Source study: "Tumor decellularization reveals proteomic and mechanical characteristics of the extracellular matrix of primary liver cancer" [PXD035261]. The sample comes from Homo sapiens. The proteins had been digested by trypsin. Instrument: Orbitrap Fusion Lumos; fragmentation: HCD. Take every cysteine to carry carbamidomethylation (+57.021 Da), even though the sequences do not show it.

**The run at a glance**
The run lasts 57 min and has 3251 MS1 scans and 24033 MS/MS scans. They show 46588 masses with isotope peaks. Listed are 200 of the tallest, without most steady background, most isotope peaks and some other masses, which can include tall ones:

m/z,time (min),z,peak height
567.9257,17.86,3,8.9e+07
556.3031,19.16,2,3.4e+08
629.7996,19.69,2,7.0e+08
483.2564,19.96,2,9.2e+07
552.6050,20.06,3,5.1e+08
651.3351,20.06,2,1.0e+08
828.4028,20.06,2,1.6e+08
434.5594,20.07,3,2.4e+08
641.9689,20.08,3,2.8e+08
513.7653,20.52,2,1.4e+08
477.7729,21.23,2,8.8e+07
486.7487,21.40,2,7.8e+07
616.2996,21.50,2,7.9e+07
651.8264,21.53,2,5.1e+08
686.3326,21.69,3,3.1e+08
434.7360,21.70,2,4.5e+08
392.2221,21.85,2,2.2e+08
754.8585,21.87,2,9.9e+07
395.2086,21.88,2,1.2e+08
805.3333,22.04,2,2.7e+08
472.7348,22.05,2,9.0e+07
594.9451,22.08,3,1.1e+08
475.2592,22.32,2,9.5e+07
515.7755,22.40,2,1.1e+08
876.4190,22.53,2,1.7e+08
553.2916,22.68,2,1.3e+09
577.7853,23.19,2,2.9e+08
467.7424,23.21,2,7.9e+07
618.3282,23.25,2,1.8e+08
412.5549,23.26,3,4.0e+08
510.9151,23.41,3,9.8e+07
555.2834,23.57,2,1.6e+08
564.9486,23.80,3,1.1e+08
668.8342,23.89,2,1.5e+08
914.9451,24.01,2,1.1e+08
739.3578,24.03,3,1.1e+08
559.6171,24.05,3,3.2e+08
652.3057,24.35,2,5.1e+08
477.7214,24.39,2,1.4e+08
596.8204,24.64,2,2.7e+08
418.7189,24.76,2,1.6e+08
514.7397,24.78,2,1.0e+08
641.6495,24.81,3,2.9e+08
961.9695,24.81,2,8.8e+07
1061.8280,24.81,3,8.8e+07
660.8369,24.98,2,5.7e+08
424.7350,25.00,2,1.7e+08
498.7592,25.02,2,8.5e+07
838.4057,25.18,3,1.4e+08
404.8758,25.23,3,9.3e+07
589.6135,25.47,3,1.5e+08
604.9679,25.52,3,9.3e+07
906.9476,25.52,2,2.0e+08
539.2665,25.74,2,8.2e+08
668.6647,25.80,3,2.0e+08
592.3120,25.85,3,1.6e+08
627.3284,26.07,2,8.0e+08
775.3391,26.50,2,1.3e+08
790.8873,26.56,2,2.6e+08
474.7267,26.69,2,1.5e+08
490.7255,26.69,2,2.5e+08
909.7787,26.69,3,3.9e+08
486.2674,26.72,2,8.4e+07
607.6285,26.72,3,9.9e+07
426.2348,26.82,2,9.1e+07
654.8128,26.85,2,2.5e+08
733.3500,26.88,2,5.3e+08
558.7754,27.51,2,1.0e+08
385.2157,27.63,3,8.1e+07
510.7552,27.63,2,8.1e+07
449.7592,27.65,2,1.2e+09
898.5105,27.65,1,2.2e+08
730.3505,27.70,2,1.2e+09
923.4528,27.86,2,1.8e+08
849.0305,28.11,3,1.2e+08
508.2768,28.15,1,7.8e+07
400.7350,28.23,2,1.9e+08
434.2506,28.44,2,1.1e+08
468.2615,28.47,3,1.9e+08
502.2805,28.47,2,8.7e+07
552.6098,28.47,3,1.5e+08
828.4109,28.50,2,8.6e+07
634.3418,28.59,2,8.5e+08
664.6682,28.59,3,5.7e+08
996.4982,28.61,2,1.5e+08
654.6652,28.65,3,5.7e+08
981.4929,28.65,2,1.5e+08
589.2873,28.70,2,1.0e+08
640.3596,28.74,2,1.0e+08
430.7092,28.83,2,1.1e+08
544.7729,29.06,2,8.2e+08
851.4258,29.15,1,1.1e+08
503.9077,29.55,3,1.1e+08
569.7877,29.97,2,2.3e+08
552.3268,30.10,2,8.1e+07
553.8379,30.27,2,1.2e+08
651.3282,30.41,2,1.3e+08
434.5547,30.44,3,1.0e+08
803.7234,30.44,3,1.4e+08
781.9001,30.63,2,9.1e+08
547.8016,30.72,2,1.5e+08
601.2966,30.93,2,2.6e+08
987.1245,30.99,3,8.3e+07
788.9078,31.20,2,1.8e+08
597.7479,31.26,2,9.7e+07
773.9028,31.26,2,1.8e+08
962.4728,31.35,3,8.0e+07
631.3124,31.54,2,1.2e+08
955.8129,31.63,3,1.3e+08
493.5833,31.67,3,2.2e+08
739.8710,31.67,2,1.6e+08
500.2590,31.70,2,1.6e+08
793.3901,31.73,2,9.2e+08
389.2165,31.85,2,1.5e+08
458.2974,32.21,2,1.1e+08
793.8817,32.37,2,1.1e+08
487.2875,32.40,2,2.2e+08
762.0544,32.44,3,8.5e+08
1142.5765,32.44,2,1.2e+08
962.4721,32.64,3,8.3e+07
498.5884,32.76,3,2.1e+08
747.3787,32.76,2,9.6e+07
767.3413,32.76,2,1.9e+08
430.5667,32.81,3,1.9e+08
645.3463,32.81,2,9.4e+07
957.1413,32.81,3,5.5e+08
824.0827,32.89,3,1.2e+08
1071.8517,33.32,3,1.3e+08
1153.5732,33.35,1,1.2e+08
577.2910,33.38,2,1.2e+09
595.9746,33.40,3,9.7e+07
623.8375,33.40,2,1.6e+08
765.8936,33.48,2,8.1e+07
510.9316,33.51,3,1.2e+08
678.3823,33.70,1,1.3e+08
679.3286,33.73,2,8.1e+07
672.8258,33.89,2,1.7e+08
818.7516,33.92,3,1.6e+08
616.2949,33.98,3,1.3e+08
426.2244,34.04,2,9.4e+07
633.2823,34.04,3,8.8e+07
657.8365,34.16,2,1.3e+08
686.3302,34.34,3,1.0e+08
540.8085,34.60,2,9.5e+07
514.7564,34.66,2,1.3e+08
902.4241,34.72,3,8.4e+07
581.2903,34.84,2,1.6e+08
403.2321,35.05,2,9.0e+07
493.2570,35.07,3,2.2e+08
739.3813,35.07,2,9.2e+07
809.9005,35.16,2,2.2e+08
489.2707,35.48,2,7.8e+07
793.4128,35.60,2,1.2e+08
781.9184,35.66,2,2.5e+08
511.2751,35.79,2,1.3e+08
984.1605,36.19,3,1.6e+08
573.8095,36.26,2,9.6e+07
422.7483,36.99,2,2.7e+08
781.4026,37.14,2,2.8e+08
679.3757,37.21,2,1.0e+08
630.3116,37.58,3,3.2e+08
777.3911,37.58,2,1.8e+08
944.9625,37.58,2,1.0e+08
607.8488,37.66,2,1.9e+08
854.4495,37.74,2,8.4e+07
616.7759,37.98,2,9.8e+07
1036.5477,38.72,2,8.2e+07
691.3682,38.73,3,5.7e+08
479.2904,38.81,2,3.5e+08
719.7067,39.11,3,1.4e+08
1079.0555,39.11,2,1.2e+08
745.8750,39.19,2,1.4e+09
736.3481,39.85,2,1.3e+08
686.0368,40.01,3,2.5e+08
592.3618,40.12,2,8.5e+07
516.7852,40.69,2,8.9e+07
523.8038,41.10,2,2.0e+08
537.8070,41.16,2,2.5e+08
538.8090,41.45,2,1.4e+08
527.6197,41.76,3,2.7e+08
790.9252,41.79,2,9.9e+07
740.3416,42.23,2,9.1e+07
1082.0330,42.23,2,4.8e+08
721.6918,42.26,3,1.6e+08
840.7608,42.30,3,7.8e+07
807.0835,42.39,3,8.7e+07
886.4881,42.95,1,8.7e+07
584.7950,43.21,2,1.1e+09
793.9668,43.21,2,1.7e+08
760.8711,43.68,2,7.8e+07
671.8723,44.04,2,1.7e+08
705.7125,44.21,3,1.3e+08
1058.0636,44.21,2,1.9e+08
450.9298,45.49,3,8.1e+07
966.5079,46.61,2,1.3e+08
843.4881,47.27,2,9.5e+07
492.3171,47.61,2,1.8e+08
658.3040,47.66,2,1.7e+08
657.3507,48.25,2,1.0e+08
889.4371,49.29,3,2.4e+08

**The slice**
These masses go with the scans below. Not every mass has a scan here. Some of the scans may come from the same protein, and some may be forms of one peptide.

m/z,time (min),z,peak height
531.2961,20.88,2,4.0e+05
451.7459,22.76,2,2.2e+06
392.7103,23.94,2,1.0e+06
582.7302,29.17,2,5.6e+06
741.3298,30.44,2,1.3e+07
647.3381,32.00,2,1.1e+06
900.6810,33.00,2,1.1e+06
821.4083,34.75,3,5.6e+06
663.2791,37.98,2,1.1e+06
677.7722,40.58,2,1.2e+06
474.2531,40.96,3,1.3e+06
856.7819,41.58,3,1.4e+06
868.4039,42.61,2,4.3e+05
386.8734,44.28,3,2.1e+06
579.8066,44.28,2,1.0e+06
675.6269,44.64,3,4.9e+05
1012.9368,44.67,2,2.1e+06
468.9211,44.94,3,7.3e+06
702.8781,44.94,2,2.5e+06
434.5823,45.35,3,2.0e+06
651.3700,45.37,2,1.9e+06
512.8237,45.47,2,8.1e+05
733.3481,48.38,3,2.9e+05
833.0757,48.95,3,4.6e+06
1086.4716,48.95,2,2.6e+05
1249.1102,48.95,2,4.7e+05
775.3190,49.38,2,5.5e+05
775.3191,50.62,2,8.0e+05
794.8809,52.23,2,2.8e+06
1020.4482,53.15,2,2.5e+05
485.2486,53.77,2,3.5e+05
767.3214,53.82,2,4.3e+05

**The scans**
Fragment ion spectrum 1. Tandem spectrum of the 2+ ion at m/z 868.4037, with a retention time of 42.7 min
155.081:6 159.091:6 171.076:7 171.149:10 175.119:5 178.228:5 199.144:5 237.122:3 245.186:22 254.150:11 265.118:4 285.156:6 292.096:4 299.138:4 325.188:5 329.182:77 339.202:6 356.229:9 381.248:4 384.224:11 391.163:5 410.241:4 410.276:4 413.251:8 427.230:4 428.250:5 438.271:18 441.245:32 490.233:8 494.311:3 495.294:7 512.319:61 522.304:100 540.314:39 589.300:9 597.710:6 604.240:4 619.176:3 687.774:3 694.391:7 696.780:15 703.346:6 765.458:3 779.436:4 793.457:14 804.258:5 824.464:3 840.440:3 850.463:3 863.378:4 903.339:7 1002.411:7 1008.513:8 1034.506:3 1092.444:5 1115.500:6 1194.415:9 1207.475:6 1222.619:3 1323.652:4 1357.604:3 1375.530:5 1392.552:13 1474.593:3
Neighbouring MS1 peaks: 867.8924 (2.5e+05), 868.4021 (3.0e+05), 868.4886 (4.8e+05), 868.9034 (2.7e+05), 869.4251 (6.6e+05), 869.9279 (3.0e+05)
Match: VVSGM[Oxidation]VNCNDDQGVLL
Probability: 0.90
Source protein: Protein-glutamine gamma-glutamyltransferase 2 (TGM2, P21980)
Peak annotations: {"a2": 171.149, "b2": 199.144, "y2": 245.186, "b4-H2O": 325.188, "b5": 490.233, "b6": 589.300, "b7": 703.346, "b8": 863.378, "b10": 1092.444, "b11": 1207.475, "b13-NH3": 1375.530, "b13": 1392.552, "b14-NH3": 1474.593}

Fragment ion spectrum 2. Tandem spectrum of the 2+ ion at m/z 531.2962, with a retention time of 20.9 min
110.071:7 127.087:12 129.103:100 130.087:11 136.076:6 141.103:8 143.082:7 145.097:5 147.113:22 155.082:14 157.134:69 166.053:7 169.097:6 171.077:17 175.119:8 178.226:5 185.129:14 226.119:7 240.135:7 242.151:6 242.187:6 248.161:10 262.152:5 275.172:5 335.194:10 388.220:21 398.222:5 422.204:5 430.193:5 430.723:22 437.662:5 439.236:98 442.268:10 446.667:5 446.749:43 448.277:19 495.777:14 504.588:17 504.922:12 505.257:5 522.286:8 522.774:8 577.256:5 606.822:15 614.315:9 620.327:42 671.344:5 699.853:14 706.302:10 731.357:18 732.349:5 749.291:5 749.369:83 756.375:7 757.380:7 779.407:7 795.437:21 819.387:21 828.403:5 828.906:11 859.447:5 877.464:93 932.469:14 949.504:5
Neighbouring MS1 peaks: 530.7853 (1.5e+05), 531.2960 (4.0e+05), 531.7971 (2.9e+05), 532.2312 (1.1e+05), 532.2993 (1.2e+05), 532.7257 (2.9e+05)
Match: AIKEGDLSTK
Probability: 0.99
Source protein: Protein-glutamine gamma-glutamyltransferase 2 (TGM2, P21980)
Peak annotations: {"y1-H2O": 129.103, "y1-NH3": 130.087, "y1": 147.113, "a2": 157.134, "b2": 185.129, "y2": 248.161, "y3": 335.194, "internal KEGD": 430.193, "y8-NH3²⁺": 430.723, "y8²⁺": 439.236, "b4": 442.268, "y4": 448.277, "y9²⁺": 495.777, "parent-H2O²⁺": 522.286, "b6": 614.315, "y6": 620.327, "y7-H2O": 731.357, "y7-NH3": 732.349, "y7": 749.369, "y8-H2O": 859.447, "y8": 877.464}
Probably mixed in: KLLEGEESR, 2+, precursor 530.79. Ions: y1 175.119, b2 242.187, y2 262.152, y5 577.256, y6 706.302, y7 819.387, y8 932.469

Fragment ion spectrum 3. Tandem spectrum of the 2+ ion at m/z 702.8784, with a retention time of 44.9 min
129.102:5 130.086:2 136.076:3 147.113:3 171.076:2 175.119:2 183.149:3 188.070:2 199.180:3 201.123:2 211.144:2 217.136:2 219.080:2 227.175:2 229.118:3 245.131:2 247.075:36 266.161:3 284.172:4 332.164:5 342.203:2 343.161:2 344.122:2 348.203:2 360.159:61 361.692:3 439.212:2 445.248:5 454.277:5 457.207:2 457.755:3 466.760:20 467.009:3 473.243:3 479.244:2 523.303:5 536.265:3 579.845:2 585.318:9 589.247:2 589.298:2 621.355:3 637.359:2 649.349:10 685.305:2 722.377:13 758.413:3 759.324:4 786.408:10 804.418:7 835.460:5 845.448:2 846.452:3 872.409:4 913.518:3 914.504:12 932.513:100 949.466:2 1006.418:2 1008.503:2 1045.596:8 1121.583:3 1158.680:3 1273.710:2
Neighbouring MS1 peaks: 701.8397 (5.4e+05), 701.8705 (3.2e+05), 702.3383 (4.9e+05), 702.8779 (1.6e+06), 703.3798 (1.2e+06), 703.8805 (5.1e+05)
Match: MDLLPLHMGLHK
Probability: 0.99
Source protein: Protein-glutamine gamma-glutamyltransferase 2 (TGM2, P21980)
Peak annotations: {"y1-H2O": 129.102, "y1-NH3": 130.086, "y1": 147.113, "internal LP-CO": 183.149, "internal LL-CO": 199.180, "internal DL-CO": 201.123, "internal LP": 211.144, "a2": 219.080, "internal LL": 227.175, "internal DL": 229.118, "b2": 247.075, "y2-H2O": 266.161, "y2": 284.172, "a3": 332.164, "internal DLL": 342.203, "internal PLH": 348.203, "b3": 360.159, "y6²⁺": 361.692, "internal LHMG": 439.212, "a4": 445.248, "y4": 454.277, "y8²⁺": 466.760, "b4": 473.243, "internal PLHM": 479.244, "y9²⁺": 523.303, "internal PLHMG": 536.265, "y10²⁺": 579.845, "y5": 585.318, "y11²⁺": 637.359, "internal PLHMGL": 649.349, "y6": 722.377, "y7": 835.460, "y8": 932.513, "b9": 1008.503, "y9": 1045.596, "b10": 1121.583, "y10": 1158.680, "y11": 1273.710}

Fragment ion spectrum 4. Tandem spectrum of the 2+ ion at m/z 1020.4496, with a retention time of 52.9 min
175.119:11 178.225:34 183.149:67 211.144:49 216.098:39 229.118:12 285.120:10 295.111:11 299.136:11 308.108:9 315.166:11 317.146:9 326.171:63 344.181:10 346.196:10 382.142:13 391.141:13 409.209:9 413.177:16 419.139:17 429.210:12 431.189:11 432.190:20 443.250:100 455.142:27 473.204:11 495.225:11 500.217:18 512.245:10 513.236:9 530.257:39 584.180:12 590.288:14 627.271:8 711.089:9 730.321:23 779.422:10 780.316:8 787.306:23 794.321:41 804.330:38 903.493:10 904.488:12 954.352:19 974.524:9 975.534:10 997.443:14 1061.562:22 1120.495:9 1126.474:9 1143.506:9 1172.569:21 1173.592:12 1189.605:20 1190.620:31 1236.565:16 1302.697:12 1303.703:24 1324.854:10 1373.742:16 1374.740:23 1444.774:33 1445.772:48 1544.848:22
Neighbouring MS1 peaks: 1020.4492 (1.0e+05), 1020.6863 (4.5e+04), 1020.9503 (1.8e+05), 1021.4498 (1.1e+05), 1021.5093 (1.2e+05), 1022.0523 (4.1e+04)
Match: TNTNVNCPIECFM[Oxidation]PLDV
Probability: 0.99
Source protein: Fibronectin (FN1, P02751)
Peak annotations: {"b2": 216.098, "b3-H2O": 299.136, "internal TNV": 315.166, "b3": 317.146, "internal PLD": 326.171, "y3": 346.196, "b4-H2O": 413.177, "internal NTNV": 429.210, "b4": 431.189, "y4": 443.250, "internal CFM[Oxidation]": 455.142, "internal M[Oxidation]PLD": 473.204, "internal CPIE": 500.217, "b5-H2O": 512.245, "b5-NH3": 513.236, "b5": 530.257, "internal ECFM[Oxidation]": 584.180, "y5": 590.288, "b6-NH3": 627.271, "b7-NH3": 787.306, "internal PIECFM[Oxidation]": 794.321, "b7": 804.330, "b9-NH3": 997.443, "b10-NH3": 1126.474, "b10": 1143.506, "y10-CH4SO": 1172.569, "y10": 1236.565}

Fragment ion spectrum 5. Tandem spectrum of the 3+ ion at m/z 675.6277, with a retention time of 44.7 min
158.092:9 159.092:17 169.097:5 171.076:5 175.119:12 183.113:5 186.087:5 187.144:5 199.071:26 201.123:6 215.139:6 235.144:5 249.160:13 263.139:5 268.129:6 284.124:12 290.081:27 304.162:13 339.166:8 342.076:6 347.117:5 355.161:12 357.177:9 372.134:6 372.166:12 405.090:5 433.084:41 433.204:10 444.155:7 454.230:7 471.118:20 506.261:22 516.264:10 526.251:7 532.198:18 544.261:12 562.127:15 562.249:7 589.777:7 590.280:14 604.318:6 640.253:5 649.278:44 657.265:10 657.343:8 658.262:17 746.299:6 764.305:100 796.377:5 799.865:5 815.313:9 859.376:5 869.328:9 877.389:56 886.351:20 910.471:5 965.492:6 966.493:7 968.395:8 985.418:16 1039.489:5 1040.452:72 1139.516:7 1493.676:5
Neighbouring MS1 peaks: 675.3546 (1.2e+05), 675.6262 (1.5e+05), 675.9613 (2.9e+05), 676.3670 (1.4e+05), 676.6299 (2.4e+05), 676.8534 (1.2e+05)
Match: NAWCPADAVYLDSEEER
Probability: 0.99
Source protein: Protein-glutamine gamma-glutamyltransferase 2 (TGM2, P21980)
Peak annotations: {"a2": 158.092, "immonium W": 159.092, "internal PA": 169.097, "y1": 175.119, "b2": 186.087, "internal VY-CO": 235.144, "internal VY": 263.139, "internal PAD": 284.124, "y2": 304.162, "internal WC": 347.117, "internal PADA": 355.161, "internal ADAV": 357.177, "b3": 372.166, "y3": 433.204, "internal CPAD": 444.155, "internal PADAV": 454.230, "b4": 532.198, "y4": 562.249, "y5": 649.278, "y6-H2O": 746.299, "y6": 764.305, "b7": 815.313, "y7-H2O": 859.376, "b8-NH3": 869.328, "y7": 877.389, "b8": 886.351, "b9-NH3": 968.395, "b9": 985.418, "y8": 1040.452, "y9": 1139.516, "y13": 1493.676}

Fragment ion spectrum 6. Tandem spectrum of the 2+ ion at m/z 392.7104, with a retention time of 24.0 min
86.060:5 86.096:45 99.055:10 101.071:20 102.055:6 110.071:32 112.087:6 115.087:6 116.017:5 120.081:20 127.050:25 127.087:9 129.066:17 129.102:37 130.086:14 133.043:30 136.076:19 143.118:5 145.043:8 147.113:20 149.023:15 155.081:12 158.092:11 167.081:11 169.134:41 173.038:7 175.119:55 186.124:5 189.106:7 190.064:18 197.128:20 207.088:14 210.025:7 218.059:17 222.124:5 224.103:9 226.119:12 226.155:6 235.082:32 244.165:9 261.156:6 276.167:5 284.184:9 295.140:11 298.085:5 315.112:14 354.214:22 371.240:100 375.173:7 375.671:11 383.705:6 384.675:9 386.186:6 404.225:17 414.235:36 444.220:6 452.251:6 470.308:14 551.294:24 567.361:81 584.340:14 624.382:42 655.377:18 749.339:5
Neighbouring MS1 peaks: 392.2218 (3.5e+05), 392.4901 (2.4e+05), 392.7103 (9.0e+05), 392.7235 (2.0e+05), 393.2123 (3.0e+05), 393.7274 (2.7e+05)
Match: CGPVPVR
Probability: 0.98
Source protein: Protein-glutamine gamma-glutamyltransferase 2 (TGM2, P21980)
Peak annotations: {"immonium R-NH3": 112.087, "a1": 133.043, "y1-NH3": 158.092, "y1": 175.119, "a2": 190.064, "b2": 218.059, "y5²⁺": 284.184, "b3": 315.112, "y3-NH3": 354.214, "y3": 371.240, "parent-H2O²⁺": 383.705, "y4": 470.308, "y5": 567.361, "y6": 624.382}

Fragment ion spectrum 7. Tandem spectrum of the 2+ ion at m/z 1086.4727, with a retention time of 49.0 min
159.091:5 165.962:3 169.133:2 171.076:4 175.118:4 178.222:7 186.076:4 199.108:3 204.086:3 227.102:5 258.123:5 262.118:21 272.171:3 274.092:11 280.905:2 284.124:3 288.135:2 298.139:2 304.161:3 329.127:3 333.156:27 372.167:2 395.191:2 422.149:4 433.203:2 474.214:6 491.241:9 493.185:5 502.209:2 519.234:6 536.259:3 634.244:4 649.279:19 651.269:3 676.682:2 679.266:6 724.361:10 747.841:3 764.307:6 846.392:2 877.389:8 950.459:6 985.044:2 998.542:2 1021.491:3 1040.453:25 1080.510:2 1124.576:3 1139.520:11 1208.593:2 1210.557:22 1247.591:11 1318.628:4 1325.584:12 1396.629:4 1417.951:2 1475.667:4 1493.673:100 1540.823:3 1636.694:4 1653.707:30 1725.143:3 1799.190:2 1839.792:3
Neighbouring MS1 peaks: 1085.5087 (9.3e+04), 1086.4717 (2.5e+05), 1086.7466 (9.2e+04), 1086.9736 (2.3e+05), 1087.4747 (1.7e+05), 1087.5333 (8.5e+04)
Against scan 5, this peptide measures about 147.07 Da heavier. Recurring here: scan 5's y2, y3, y5, y6, y7, y8, y9 and y13. Moved by the same mass: that scan's b2 to 333.156 (b3 here), b3 to 519.234 (b4 here), b4 to 679.266 (b5 here).
Match: FNAWCPADAVYLDSEEER
Probability: 0.99
Source protein: Protein-glutamine gamma-glutamyltransferase 2 (TGM2, P21980)
Peak annotations: {"immonium W": 159.091, "y1": 175.118, "internal AW": 258.123, "b2": 262.118, "internal PAD": 284.124, "y2": 304.161, "internal CPA": 329.127, "b3": 333.156, "internal NAW": 372.167, "y3": 433.203, "a4": 491.241, "b4-NH3": 502.209, "b4": 519.234, "y5": 649.279, "a5": 651.269, "b5": 679.266, "y6": 764.307, "y7": 877.389, "y8": 1040.453, "y9": 1139.520, "y10": 1210.557, "y11": 1325.584, "y12": 1396.629, "y13-H2O": 1475.667, "y13": 1493.673, "y14": 1653.707, "y15": 1839.792}

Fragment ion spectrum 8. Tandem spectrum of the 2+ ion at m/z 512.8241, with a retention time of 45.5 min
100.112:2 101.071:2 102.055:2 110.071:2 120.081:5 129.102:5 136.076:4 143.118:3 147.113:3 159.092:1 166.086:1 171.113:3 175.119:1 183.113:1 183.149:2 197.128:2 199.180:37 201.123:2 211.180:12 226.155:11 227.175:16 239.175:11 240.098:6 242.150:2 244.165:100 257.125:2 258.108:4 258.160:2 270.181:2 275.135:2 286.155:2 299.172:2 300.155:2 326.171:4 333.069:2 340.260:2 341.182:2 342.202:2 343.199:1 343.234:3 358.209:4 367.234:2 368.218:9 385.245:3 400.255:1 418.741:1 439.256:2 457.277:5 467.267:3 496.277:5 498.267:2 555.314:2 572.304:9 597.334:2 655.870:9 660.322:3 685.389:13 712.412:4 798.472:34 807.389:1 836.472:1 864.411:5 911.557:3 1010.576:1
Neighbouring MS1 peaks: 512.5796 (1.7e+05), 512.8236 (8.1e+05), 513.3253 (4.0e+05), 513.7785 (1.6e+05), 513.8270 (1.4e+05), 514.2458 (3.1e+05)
Match: LILLDVNPK
Probability: 0.99
Source protein: Protein-glutamine gamma-glutamyltransferase 2 (TGM2, P21980)
Peak annotations: {"y1-H2O": 129.102, "y1": 147.113, "a2": 199.180, "y2-H2O": 226.155, "b2": 227.175, "y2": 244.165, "b3": 340.260, "y3-NH3": 341.182, "internal LLD": 342.202, "y6²⁺": 343.199, "y3": 358.209, "y4": 457.277, "y5": 572.304, "y6": 685.389, "y7": 798.472, "y8": 911.557}

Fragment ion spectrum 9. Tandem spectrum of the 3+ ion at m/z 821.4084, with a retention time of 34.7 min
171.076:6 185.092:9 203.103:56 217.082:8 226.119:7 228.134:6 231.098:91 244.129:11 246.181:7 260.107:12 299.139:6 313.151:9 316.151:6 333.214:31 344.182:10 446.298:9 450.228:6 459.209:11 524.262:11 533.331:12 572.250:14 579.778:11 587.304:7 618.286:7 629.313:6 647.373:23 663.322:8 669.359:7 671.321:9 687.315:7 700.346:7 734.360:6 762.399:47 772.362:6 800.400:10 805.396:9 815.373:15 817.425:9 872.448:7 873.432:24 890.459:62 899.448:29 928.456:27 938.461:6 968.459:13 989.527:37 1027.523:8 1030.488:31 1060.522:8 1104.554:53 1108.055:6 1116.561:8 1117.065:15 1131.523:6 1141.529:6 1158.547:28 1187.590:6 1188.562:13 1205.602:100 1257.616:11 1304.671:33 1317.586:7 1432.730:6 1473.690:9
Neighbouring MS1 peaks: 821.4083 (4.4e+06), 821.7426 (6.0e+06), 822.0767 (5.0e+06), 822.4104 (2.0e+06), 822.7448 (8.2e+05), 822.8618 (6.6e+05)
Match: TEIDKPSQMQVTDVQDNSISVK
Probability: 0.99
Source protein: Fibronectin (FN1, P02751)
Peak annotations: {"internal PS": 185.092, "a2": 203.103, "internal TD": 217.082, "internal QV": 228.134, "b2": 231.098, "internal DK": 244.129, "y2": 246.181, "internal QM": 260.107, "internal PSQ": 313.151, "internal VTD": 316.151, "y3": 333.214, "b3": 344.182, "y4": 446.298, "b8²⁺": 450.228, "b4": 459.209, "y5": 533.331, "internal PSQMQ": 572.250, "b10²⁺": 579.778, "b5": 587.304, "b11²⁺": 629.313, "y6": 647.373, "b12-NH3²⁺": 671.321, "y7": 762.399, "y8-H2O": 872.448, "y8-NH3": 873.432, "y8": 890.459, "b8": 899.448, "y17²⁺": 938.461, "y9": 989.527, "b9": 1030.488, "y10": 1104.554, "y20-NH3²⁺": 1108.055, "y20²⁺": 1116.561, "y20²⁺ iso1": 1117.065, "b10-NH3": 1141.529, "b10": 1158.547, "y11-H2O": 1187.590, "y11": 1205.602, "b11": 1257.616, "y12": 1304.671, "y13": 1432.730, "b13": 1473.690}

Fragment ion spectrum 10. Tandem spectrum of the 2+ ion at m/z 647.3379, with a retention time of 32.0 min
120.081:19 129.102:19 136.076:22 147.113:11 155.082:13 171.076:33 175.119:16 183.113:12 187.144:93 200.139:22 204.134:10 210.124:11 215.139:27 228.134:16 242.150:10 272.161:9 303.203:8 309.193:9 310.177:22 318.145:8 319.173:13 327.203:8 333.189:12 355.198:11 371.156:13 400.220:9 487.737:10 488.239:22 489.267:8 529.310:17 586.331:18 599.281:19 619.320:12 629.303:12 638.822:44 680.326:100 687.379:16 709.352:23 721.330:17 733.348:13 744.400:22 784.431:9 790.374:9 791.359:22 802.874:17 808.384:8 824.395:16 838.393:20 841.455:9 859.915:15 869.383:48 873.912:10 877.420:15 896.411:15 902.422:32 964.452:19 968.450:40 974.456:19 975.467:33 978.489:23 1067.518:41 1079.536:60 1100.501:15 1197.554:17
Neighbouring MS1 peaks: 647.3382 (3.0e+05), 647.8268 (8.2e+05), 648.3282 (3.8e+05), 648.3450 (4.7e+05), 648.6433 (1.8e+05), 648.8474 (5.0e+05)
Match: TITGLQPGTDYK
Probability: 0.99
Source protein: Fibronectin (FN1, P02751)
Peak annotations: {"y1-H2O": 129.102, "immonium Y": 136.076, "y1": 147.113, "a2": 187.144, "b2": 215.139, "internal ITG": 272.161, "y2": 310.177, "b4-H2O": 355.198, "internal PGTD": 371.156, "internal TGLQ": 400.220, "parent-NH3²⁺": 638.822, "y6": 680.326, "y7-H2O": 790.374, "y7-NH3": 791.359, "y7": 808.384, "y9": 978.489, "y10": 1079.536}

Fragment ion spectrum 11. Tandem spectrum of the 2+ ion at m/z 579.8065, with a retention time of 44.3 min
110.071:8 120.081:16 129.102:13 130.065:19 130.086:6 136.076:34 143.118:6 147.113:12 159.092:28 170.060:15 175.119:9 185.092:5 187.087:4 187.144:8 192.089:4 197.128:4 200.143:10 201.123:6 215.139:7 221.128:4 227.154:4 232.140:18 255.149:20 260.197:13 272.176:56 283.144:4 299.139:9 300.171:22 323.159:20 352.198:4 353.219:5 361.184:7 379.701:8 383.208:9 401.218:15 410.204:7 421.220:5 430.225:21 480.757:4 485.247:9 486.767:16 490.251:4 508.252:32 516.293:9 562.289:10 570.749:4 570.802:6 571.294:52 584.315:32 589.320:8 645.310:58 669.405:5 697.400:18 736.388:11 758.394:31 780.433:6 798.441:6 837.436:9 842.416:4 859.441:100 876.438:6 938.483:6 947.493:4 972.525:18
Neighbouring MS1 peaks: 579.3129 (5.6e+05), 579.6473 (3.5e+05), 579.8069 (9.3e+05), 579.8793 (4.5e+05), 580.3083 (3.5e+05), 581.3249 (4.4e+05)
Match: WLTLHFEGR
Probability: 0.99
Source protein: Protein-glutamine gamma-glutamyltransferase 2 (TGM2, P21980)
Peak annotations: {"immonium H": 110.071, "immonium F": 120.081, "immonium W": 159.092, "y1": 175.119, "internal LT-CO": 187.144, "internal LT-H2O": 197.128, "internal LT": 215.139, "y2": 232.140, "a2": 272.176, "b2": 300.171, "y5²⁺": 323.159, "internal TLH": 352.198, "y3": 361.184, "y6²⁺": 379.701, "b3-H2O": 383.208, "b3": 401.218, "y7-H2O²⁺": 421.220, "y7²⁺": 430.225, "y8²⁺": 486.767, "y4": 508.252, "parent-H2O²⁺": 570.802, "parent-NH3²⁺": 571.294, "y5": 645.310, "y6": 758.394, "y7-NH3": 842.416, "y7": 859.441, "y8": 972.525}

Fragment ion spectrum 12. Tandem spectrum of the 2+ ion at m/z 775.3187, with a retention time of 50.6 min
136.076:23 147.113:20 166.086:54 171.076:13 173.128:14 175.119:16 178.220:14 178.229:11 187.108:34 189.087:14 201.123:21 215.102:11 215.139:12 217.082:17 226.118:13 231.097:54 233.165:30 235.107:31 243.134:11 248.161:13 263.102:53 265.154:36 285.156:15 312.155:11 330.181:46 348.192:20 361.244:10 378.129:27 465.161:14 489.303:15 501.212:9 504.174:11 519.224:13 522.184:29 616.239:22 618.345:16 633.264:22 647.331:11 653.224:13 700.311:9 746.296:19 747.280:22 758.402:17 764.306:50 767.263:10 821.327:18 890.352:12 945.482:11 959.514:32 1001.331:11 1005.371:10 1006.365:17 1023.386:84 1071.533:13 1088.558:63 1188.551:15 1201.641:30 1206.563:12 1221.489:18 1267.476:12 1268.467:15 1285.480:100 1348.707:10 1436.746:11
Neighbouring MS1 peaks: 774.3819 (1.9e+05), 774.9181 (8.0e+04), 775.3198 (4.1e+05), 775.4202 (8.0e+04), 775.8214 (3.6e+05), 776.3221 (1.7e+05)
Match: VGQSM[Oxidation]NMGSDFDVF
Probability: 0.99
Source protein: Protein-glutamine gamma-glutamyltransferase 2 (TGM2, P21980)
Peak annotations: {"y1": 166.086, "y2": 265.154, "b3": 285.156, "internal DFD": 378.129, "internal SDFD": 465.161, "b5-H2O": 501.212, "b5": 519.224, "b6-NH3": 616.239, "b6": 633.264, "b7-CH4SO": 700.311, "b7-H2O": 746.296, "b7-NH3": 747.280, "b7": 764.306, "b8": 821.327, "b9-H2O": 890.352, "b10-H2O": 1005.371, "b10-NH3": 1006.365, "b10": 1023.386, "b12-CH4SO": 1221.489, "b12-H2O": 1267.476, "b12": 1285.480}

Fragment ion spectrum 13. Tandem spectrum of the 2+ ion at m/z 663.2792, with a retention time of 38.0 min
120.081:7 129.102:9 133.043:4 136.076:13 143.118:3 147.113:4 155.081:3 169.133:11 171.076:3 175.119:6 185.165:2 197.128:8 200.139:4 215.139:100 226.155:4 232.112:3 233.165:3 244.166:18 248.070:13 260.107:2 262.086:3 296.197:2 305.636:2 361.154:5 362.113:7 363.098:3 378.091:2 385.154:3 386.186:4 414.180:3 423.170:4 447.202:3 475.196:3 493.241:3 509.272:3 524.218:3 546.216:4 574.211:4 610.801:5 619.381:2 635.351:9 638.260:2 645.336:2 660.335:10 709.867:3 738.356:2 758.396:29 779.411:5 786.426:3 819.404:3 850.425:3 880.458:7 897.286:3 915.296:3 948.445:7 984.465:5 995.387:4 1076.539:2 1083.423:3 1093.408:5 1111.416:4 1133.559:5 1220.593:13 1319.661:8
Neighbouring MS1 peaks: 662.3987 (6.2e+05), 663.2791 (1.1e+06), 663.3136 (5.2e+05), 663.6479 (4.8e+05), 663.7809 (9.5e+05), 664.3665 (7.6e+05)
Match: SEGTYCCGPVPV
Probability: 0.60
Source protein: Protein-glutamine gamma-glutamyltransferase 2 (TGM2, P21980), if the peptide is right
Peak annotations: {"immonium C(cam)": 133.043, "immonium Y": 136.076, "y2-H2O": 197.128, "y2": 215.139, "y3-H2O": 296.197, "internal CCG": 378.091, "internal CGPV": 414.180, "b8-H2O": 897.286, "b8": 915.296, "a10": 1083.423, "b10-H2O": 1093.408, "b10": 1111.416}

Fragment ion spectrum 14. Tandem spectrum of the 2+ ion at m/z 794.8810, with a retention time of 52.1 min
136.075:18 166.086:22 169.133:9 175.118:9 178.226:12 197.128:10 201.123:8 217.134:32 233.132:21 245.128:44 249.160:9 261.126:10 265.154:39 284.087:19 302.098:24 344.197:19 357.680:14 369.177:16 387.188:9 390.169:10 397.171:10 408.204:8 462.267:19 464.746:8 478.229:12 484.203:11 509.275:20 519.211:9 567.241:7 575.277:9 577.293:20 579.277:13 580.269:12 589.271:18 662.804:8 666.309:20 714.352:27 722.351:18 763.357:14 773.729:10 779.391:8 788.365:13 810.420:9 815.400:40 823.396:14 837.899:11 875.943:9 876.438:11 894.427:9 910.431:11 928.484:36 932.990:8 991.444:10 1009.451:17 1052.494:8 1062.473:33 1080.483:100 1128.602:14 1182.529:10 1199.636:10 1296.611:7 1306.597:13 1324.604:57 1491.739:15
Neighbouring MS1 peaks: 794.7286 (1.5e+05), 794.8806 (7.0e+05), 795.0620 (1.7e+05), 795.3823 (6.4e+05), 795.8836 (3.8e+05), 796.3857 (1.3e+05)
Match: EGDLSTKYDAPFVF
Probability: 0.99
Source protein: Protein-glutamine gamma-glutamyltransferase 2 (TGM2, P21980)
Peak annotations: {"immonium Y": 136.075, "y1": 166.086, "internal LS": 201.123, "internal PF-CO": 217.134, "internal PF": 245.128, "y2": 265.154, "b3-H2O": 284.087, "b3": 302.098, "internal PFV": 344.197, "b4-H2O": 397.171, "internal KYDA": 478.229, "b5-H2O": 484.203, "y4": 509.275, "y10-NH3²⁺": 579.277, "b11-H2O²⁺": 580.269, "b11²⁺": 589.271, "b12²⁺": 662.804, "b8": 894.427, "b9-H2O": 991.444, "b9": 1009.451, "a10": 1052.494, "b10-H2O": 1062.473, "b10": 1080.483, "a12": 1296.611, "b12-H2O": 1306.597, "b12": 1324.604}

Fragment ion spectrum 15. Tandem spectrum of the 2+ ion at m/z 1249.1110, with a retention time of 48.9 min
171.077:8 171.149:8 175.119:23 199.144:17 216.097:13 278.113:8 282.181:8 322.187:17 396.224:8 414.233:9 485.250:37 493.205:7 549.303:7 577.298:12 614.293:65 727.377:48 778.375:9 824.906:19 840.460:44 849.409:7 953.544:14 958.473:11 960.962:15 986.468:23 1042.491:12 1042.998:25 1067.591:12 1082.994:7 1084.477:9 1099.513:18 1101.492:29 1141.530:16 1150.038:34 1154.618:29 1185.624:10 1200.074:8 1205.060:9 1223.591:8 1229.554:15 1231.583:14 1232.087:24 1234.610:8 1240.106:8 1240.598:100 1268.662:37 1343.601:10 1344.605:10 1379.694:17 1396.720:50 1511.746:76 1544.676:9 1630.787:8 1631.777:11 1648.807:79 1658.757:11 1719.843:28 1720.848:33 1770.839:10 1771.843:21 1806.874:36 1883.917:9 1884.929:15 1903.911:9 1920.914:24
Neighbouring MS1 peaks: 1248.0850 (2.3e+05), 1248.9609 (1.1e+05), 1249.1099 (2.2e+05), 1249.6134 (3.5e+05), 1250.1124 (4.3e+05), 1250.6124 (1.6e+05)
Match: VVTNYNSAHDQNSNLLIEYFR
Probability: 0.99
Source protein: Protein-glutamine gamma-glutamyltransferase 2 (TGM2, P21980)
Peak annotations: {"a2": 171.149, "y1": 175.119, "b2": 199.144, "internal TN": 216.097, "internal NY": 278.113, "b3-H2O": 282.181, "y2": 322.187, "b4-H2O": 396.224, "b4": 414.233, "y3": 485.250, "internal TNYN": 493.205, "a5": 549.303, "b5": 577.298, "y4": 614.293, "y5": 727.377, "b7": 778.375, "y13²⁺": 824.906, "y6": 840.460, "b8": 849.409, "y7": 953.544, "a9": 958.473, "y16²⁺": 960.962, "b9": 986.468, "y17²⁺": 1042.491, "y17²⁺ iso1": 1042.998, "y8": 1067.591, "b10-NH3": 1084.477, "y18²⁺": 1099.513, "b10": 1101.492, "y19-NH3²⁺": 1141.530, "y19²⁺": 1150.038, "y9": 1154.618, "b11": 1229.554, "parent-H2O²⁺": 1240.106, "parent-NH3²⁺": 1240.598, "y10": 1268.662, "b12": 1343.601, "b12 iso1": 1344.605, "y11-NH3": 1379.694, "y11": 1396.720, "y12": 1511.746, "b14": 1544.676, "y13-H2O": 1630.787, "y13-NH3": 1631.777, "y13": 1648.807, "y14": 1719.843, "y14 iso1": 1720.848, "b16": 1770.839, "b16 iso1": 1771.843, "y15": 1806.874, "b17": 1883.917, "b17 iso1": 1884.929, "y16": 1920.914}

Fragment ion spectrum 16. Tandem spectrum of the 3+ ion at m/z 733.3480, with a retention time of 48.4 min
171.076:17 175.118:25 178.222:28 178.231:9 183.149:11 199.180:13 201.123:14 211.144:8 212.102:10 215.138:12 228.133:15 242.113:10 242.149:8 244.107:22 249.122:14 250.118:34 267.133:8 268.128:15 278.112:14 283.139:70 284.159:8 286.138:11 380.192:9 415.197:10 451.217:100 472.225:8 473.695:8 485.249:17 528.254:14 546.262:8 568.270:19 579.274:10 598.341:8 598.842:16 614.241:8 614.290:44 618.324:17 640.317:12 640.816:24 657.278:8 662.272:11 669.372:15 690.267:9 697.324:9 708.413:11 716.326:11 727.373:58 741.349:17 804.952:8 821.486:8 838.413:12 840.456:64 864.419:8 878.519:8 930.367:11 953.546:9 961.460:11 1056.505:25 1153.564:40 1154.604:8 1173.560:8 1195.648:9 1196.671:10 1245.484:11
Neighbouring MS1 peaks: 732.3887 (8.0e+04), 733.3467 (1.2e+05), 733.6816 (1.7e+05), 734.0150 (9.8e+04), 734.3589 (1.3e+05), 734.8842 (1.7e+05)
Compared with scan 15, this peptide measures about 299.19 Da lighter. The peaks in common include scan 15's y1, y3, y4, y5, y6, y7 and y9. Shifted by that mass: scan 15's b5 to 278.112 (b2 here), b11 to 930.367 (b8 here), b14 to 1245.484 (b11 here).
Match: NYNSAHDQNSNLLIEYFR
Probability: 0.99
Source protein: Protein-glutamine gamma-glutamyltransferase 2 (TGM2, P21980)
Peak annotations: {"y1": 175.118, "a2": 250.118, "b2": 278.112, "y3": 485.249, "b11-H2O²⁺": 614.241, "y4": 614.290, "y5": 727.373, "y6": 840.456, "b8": 930.367, "y7": 953.546, "y9": 1154.604, "b11": 1245.484}

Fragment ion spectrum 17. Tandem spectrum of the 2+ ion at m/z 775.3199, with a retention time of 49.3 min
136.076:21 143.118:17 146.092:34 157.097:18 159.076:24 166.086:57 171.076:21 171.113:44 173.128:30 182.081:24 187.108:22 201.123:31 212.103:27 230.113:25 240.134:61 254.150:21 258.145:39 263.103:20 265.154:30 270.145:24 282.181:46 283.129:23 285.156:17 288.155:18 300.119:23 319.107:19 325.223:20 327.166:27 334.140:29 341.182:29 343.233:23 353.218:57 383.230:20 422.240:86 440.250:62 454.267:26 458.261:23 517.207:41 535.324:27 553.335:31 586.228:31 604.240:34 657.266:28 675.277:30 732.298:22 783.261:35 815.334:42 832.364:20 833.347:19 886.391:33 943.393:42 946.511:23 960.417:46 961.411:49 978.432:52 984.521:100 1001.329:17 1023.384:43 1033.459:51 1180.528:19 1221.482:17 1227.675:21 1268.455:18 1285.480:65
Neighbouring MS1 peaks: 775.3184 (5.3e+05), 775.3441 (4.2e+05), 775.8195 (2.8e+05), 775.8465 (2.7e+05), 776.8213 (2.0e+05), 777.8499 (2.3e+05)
Match: VGQSM[Oxidation]NMGSDFDVF
Probability: 0.35
Not ruled out: VGQSMNM[Oxidation]GSDFDVF 0.35
The site of the modification is ambiguous.
Source protein: Protein-glutamine gamma-glutamyltransferase 2 (TGM2, P21980), if the peptide is right
Peak annotations, assuming the first: {"b2": 157.097, "y1": 166.086, "y2": 265.154, "b3": 285.156, "b10": 1023.384, "b12-CH4SO": 1221.482, "b12-NH3": 1268.455, "b12": 1285.480}

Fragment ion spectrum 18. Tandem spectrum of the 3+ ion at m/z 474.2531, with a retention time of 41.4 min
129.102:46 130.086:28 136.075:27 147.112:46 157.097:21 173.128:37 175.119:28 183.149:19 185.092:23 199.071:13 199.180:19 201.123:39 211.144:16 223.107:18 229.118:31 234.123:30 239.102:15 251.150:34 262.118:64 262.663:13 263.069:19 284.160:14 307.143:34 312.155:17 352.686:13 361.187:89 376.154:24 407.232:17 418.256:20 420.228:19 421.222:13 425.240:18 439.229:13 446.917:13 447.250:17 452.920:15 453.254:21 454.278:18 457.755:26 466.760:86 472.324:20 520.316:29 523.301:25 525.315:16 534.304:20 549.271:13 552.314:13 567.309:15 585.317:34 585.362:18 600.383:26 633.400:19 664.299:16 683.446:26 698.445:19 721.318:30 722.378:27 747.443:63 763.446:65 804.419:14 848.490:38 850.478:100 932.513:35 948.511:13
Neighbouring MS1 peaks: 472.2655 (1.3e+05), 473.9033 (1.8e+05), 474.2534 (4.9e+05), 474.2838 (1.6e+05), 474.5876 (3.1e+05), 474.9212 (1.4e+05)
Compared with scan 3, this peptide measures about 16.00 Da heavier. Recurring here: scan 3's y1, y4, y5, y6, y8, y8²⁺ and y9²⁺. Moved by the same mass: that scan's b2 to 263.069, b3 to 376.154.
Match: M[Oxidation]DLLPLHMGLHK
Probability: 0.99
Source protein: Protein-glutamine gamma-glutamyltransferase 2 (TGM2, P21980)
Peak annotations: {"y1-H2O": 129.102, "y1-NH3": 130.086, "y1": 147.112, "b2-CH4SO": 199.071, "b2": 263.069, "b3-CH4SO": 312.155, "b3": 376.154, "y11³⁺": 425.240, "parent-CH4SO³⁺": 452.920, "parent-CH4SO³⁺ iso1": 453.254, "y4": 454.278, "y8²⁺": 466.760, "y9²⁺": 523.301, "y5": 585.317, "y6": 722.378, "y8": 932.513}
Probably mixed in: SLHTLFGDELCK, 3+, precursor 473.90. Ions: b2 201.123, y2 307.143, y3 420.228, b4 439.229, y4 549.271, b5 552.314, y5 664.299, y6 721.318

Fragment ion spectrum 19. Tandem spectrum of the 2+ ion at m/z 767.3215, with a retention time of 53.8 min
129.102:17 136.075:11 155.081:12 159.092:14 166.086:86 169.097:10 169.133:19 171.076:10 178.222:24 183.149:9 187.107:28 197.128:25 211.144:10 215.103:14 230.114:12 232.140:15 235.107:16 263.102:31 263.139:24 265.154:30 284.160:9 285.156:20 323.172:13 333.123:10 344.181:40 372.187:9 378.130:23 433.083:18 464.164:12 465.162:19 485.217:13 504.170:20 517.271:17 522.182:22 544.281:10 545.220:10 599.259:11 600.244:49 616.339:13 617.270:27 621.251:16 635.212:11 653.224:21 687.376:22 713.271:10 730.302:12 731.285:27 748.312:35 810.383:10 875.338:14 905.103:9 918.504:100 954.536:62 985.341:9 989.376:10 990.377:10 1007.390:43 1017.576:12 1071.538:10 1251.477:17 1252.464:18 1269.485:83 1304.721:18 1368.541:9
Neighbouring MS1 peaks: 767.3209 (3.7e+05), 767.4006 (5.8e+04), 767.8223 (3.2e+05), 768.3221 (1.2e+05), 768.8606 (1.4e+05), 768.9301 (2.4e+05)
Against scan 12, the neutral mass is about 15.99 Da lighter. Recurring here: that scan's b3, y1 and y2. Shifted by that mass: scan 12's b6 to 617.270, b7 to 748.312, b10 to 1007.390, b12 to 1269.485.
Match: VGQSMNMGSDFDVF
Probability: 0.99
Source protein: Protein-glutamine gamma-glutamyltransferase 2 (TGM2, P21980)
Peak annotations: {"a2": 129.102, "y1": 166.086, "y2": 265.154, "b3": 285.156, "internal SMN": 333.123, "b4": 372.187, "internal DFD": 378.130, "internal SMNM": 464.164, "internal SDFD": 465.162, "b5-H2O": 485.217, "b6-H2O": 599.259, "b6-NH3": 600.244, "b6": 617.270, "b7-H2O": 730.302, "b7-NH3": 731.285, "b7": 748.312, "b9-NH3": 875.338, "b10-H2O": 989.376, "b10-H2O iso1": 990.377, "b10": 1007.390, "b12-H2O": 1251.477, "b12-NH3": 1252.464, "b12": 1269.485}

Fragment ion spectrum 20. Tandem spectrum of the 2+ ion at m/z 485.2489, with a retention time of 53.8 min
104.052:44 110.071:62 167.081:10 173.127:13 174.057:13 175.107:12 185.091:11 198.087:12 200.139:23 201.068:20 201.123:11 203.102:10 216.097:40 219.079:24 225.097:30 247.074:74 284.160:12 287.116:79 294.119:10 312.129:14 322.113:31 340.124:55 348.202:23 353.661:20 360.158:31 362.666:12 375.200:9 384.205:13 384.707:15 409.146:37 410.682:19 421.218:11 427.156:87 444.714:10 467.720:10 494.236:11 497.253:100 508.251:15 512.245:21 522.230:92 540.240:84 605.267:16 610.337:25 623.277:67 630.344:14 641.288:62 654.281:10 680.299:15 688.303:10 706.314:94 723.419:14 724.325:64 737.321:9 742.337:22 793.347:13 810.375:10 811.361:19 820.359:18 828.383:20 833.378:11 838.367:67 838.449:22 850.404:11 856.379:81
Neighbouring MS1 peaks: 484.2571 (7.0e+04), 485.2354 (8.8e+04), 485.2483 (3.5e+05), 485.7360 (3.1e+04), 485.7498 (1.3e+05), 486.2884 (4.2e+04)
Relative to scan 3, this peptide measures about 435.26 Da lighter. Shared peaks include that scan's b2 and b3. Shifted by that mass: that scan's y6 to 287.116 (y2 here), y8 to 497.253 (y4 here), y9 to 610.337 (y5 here), y10 to 723.419 (y6 here), y11 to 838.449 (y7 here).
Match: MDLLPLHM
Probability: 0.98
Source protein: Protein-glutamine gamma-glutamyltransferase 2 (TGM2, P21980)
Peak annotations: {"immonium M": 104.052, "immonium H": 110.071, "a2": 219.079, "b2": 247.074, "y2": 287.116, "internal PLH": 348.202, "b3": 360.158, "y4": 497.253, "y5": 610.337, "y6": 723.419, "y7": 838.449}

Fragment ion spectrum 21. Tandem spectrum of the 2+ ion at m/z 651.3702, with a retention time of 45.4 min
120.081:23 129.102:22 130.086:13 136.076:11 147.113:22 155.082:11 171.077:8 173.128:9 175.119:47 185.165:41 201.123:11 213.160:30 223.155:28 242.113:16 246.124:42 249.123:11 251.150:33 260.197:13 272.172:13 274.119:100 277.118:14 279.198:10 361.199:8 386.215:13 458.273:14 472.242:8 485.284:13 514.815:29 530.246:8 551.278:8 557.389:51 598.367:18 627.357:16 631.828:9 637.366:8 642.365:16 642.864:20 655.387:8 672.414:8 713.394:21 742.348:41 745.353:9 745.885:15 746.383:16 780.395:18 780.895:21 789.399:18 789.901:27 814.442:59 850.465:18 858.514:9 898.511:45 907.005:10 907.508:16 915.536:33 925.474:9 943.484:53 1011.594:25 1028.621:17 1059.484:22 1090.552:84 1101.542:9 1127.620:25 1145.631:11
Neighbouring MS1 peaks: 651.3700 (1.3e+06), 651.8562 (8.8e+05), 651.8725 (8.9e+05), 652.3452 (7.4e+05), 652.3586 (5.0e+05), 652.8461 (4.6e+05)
Match: SWIGSVDILRR
Probability: 0.99
Source protein: Protein-glutamine gamma-glutamyltransferase 2 (TGM2, P21980)
Peak annotations: {"y1": 175.119, "a2": 246.124, "b2": 274.119, "y8²⁺": 458.273, "y9²⁺": 514.815, "y4": 557.389, "parent-H2O²⁺": 642.365, "parent-H2O²⁺ iso1": 642.864, "y5-NH3": 655.387, "y5": 672.414, "b7": 745.353, "y7": 858.514, "y8-NH3": 898.511, "y8": 915.536, "y9-NH3": 1011.594, "y9": 1028.621, "b10": 1127.620}

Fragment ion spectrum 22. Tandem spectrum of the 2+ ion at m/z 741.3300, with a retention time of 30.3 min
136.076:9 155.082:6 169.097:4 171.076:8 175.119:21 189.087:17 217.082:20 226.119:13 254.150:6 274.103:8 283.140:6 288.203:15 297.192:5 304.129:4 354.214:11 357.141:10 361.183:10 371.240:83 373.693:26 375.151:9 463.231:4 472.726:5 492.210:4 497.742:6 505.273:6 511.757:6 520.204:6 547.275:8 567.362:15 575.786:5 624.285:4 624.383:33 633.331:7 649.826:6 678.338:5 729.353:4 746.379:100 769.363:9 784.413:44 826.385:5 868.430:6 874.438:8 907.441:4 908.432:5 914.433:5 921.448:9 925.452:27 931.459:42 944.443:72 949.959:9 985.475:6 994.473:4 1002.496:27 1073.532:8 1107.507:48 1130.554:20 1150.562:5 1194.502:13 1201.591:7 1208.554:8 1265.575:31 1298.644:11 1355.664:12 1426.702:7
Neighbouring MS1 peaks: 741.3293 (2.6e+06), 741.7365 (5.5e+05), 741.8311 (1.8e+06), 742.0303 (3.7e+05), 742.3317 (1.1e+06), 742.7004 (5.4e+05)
Compared with scan 6, the neutral mass is about 697.24 Da heavier. Recurring here: that scan's y1, y3, y5 and y6.
Match: SEGTYCCGPVPVR
Probability: 0.99
Source protein: Protein-glutamine gamma-glutamyltransferase 2 (TGM2, P21980)
Peak annotations: {"immonium Y": 136.076, "internal GP": 155.082, "y1": 175.119, "a2": 189.087, "b2": 217.082, "internal GPV": 254.150, "b3": 274.103, "y3-NH3": 354.214, "b4-H2O": 357.141, "y3": 371.240, "b4": 375.151, "y8²⁺": 472.726, "b5-H2O": 520.204, "y5": 567.362, "y11-H2O²⁺": 624.285, "y6": 624.383, "y7": 784.413, "y8": 944.443, "y9": 1107.507, "y10": 1208.554, "y11": 1265.575}

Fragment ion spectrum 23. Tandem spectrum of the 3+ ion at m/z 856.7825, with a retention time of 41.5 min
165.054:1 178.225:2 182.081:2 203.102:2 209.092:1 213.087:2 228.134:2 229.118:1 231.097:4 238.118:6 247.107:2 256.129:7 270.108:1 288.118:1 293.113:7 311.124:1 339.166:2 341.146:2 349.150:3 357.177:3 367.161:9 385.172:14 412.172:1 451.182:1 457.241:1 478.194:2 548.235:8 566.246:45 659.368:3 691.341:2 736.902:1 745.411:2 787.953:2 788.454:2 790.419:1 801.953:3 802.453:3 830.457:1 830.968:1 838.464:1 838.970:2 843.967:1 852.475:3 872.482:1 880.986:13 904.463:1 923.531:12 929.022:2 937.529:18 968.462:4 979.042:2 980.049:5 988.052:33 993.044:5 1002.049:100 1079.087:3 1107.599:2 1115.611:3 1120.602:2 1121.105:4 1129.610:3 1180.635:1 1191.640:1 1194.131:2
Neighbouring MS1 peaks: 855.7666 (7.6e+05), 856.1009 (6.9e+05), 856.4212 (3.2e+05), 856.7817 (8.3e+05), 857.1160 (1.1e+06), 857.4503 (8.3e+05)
Match: EVVPRPRPGVTEATITGLEPGTEY
Probability: 0.90
Source protein: Fibronectin (FN1, P02751)
Peak annotations: {"y1": 182.081, "internal TE-CO": 203.102, "internal TE-H2O": 213.087, "b2": 229.118, "internal TE": 231.097, "internal PGT-H2O": 238.118, "internal PGT": 256.129, "internal GTE-H2O": 270.108, "internal GTE": 288.118, "y2-H2O": 293.113, "y2": 311.124, "internal EPGT": 385.172, "y3": 412.172, "y4-H2O": 451.182, "y5-H2O": 548.235, "y5": 566.246, "b12²⁺": 659.368, "b14-NH3²⁺": 736.902, "b14²⁺": 745.411, "b15²⁺": 801.953, "b15²⁺ iso1": 802.453, "b16-NH3²⁺": 843.967, "b16²⁺": 852.475, "b17²⁺": 880.986, "b18-NH3²⁺": 929.022, "b18²⁺": 937.529, "b19-H2O²⁺": 993.044, "b19²⁺": 1002.049, "b21²⁺": 1079.087, "b22-H2O²⁺": 1120.602, "b22-NH3²⁺": 1121.105, "b22²⁺": 1129.610, "b23²⁺": 1194.131}

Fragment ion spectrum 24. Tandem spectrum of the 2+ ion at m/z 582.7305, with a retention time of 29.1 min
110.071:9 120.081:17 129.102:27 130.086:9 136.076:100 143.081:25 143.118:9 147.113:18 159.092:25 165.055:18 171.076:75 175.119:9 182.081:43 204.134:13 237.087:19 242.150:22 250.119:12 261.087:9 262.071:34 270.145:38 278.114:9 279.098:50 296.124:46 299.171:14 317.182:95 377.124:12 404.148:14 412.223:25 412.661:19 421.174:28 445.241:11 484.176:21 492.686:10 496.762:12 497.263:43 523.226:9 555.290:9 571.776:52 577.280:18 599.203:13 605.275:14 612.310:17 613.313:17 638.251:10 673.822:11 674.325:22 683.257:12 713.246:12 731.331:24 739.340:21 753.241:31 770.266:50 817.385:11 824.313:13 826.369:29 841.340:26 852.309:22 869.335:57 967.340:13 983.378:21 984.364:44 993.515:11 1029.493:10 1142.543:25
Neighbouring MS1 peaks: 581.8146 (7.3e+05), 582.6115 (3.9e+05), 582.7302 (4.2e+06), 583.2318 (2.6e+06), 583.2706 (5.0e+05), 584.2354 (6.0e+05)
Match: WCHDNGVNY
Probability: 0.99
Source protein: Fibronectin (FN1, P02751)
Peak annotations: {"immonium H": 110.071, "immonium Y": 136.076, "immonium W": 159.092, "y1": 182.081, "y2-H2O": 278.114, "y2-NH3": 279.098, "y2": 296.124, "b6-NH3²⁺": 377.124, "b3": 484.176, "b4": 599.203, "b5": 713.246, "b6-NH3": 753.241, "b6": 770.266, "a7": 841.340, "b7-NH3": 852.309, "b7": 869.335, "b8": 983.378}

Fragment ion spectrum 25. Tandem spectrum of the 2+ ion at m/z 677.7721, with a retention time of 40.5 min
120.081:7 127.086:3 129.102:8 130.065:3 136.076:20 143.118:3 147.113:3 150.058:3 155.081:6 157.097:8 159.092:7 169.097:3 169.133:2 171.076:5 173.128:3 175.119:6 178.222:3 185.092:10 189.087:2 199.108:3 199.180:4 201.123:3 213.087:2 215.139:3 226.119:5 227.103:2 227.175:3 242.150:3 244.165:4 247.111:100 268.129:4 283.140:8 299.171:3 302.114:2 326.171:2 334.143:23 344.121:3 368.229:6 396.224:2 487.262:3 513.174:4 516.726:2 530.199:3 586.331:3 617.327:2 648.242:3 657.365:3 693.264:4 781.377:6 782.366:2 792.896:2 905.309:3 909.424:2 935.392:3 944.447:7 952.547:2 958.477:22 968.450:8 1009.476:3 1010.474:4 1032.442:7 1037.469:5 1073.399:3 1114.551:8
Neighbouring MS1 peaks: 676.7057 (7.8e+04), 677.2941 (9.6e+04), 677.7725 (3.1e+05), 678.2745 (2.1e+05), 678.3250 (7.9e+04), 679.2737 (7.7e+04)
Match: WDNNYGDGVSPM
Probability: 0.99
Source protein: Protein-glutamine gamma-glutamyltransferase 2 (TGM2, P21980)
Peak annotations: {"internal GV-CO": 129.102, "immonium Y": 136.076, "y1": 150.058, "internal GV": 157.097, "immonium W": 159.092, "internal SP": 185.092, "y2": 247.111, "b2": 302.114, "y3": 334.143, "internal DNN": 344.121, "b4-NH3": 513.174, "b4": 530.199, "b5": 693.264, "b8-NH3": 905.309}

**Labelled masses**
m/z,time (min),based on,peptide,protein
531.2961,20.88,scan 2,AIKEGDLSTK,TGM2
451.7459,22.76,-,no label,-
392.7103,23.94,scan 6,CGPVPVR,TGM2
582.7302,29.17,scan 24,WCHDNGVNY,FN1
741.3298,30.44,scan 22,SEGTYCCGPVPVR,TGM2
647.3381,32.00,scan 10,TITGLQPGTDYK,FN1
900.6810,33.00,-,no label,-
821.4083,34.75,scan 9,TEIDKPSQMQVTDVQDNSISVK,FN1
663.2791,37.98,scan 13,SEGTYCCGPVPV (uncertain),"TGM2, if the peptide is right"
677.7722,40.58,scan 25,WDNNYGDGVSPM,TGM2
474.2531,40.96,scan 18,M[Oxidation]DLLPLHMGLHK,TGM2
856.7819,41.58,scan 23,EVVPRPRPGVTEATITGLEPGTEY,FN1
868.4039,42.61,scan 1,VVSGM[Oxidation]VNCNDDQGVLL,TGM2
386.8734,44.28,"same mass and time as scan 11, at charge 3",WLTLHFEGR,TGM2
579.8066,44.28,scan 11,WLTLHFEGR,TGM2
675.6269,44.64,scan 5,NAWCPADAVYLDSEEER,TGM2
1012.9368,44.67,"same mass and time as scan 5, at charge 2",NAWCPADAVYLDSEEER,TGM2
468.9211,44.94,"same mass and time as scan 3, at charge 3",MDLLPLHMGLHK,TGM2
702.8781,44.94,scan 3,MDLLPLHMGLHK,TGM2
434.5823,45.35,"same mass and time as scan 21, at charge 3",SWIGSVDILRR,TGM2
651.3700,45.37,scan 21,SWIGSVDILRR,TGM2
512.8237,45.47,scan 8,LILLDVNPK,TGM2
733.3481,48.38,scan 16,NYNSAHDQNSNLLIEYFR,TGM2
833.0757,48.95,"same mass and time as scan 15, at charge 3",VVTNYNSAHDQNSNLLIEYFR,TGM2
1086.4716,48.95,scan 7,FNAWCPADAVYLDSEEER,TGM2
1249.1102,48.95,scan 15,VVTNYNSAHDQNSNLLIEYFR,TGM2
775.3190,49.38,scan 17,VGQSM[Oxidation]NMGSDFDVF (only a guess),"TGM2, if the peptide is right"
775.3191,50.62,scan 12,VGQSM[Oxidation]NMGSDFDVF,TGM2
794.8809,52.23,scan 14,EGDLSTKYDAPFVF,TGM2
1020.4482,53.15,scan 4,TNTNVNCPIECFM[Oxidation]PLDV,FN1
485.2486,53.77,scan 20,MDLLPLHM,TGM2
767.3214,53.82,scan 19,VGQSMNMGSDFDVF,TGM2

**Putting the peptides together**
- Scans 1, 2, 3, 5, 6, 7, 8, 11, 12, 14, 15, 16, 18, 19, 20, 21, 22 and 25: 16 peptides of Protein-glutamine gamma-glutamyltransferase 2 (TGM2, P21980). These scans cover residues 40-48, 139-156, 194-202, 223-238, 241-263, 297-317, 365-394, 479-492 and 652-663 of its 687 residues. Scans 13 and 17 may belong here too.
- Scans 4, 9, 10, 23 and 24: 5 peptides of Fibronectin (FN1, P02751). These scans cover residues 1631-1652, 1960-1971, 2037-2060, 2341-2349 and 2452-2468 of its 2477 residues.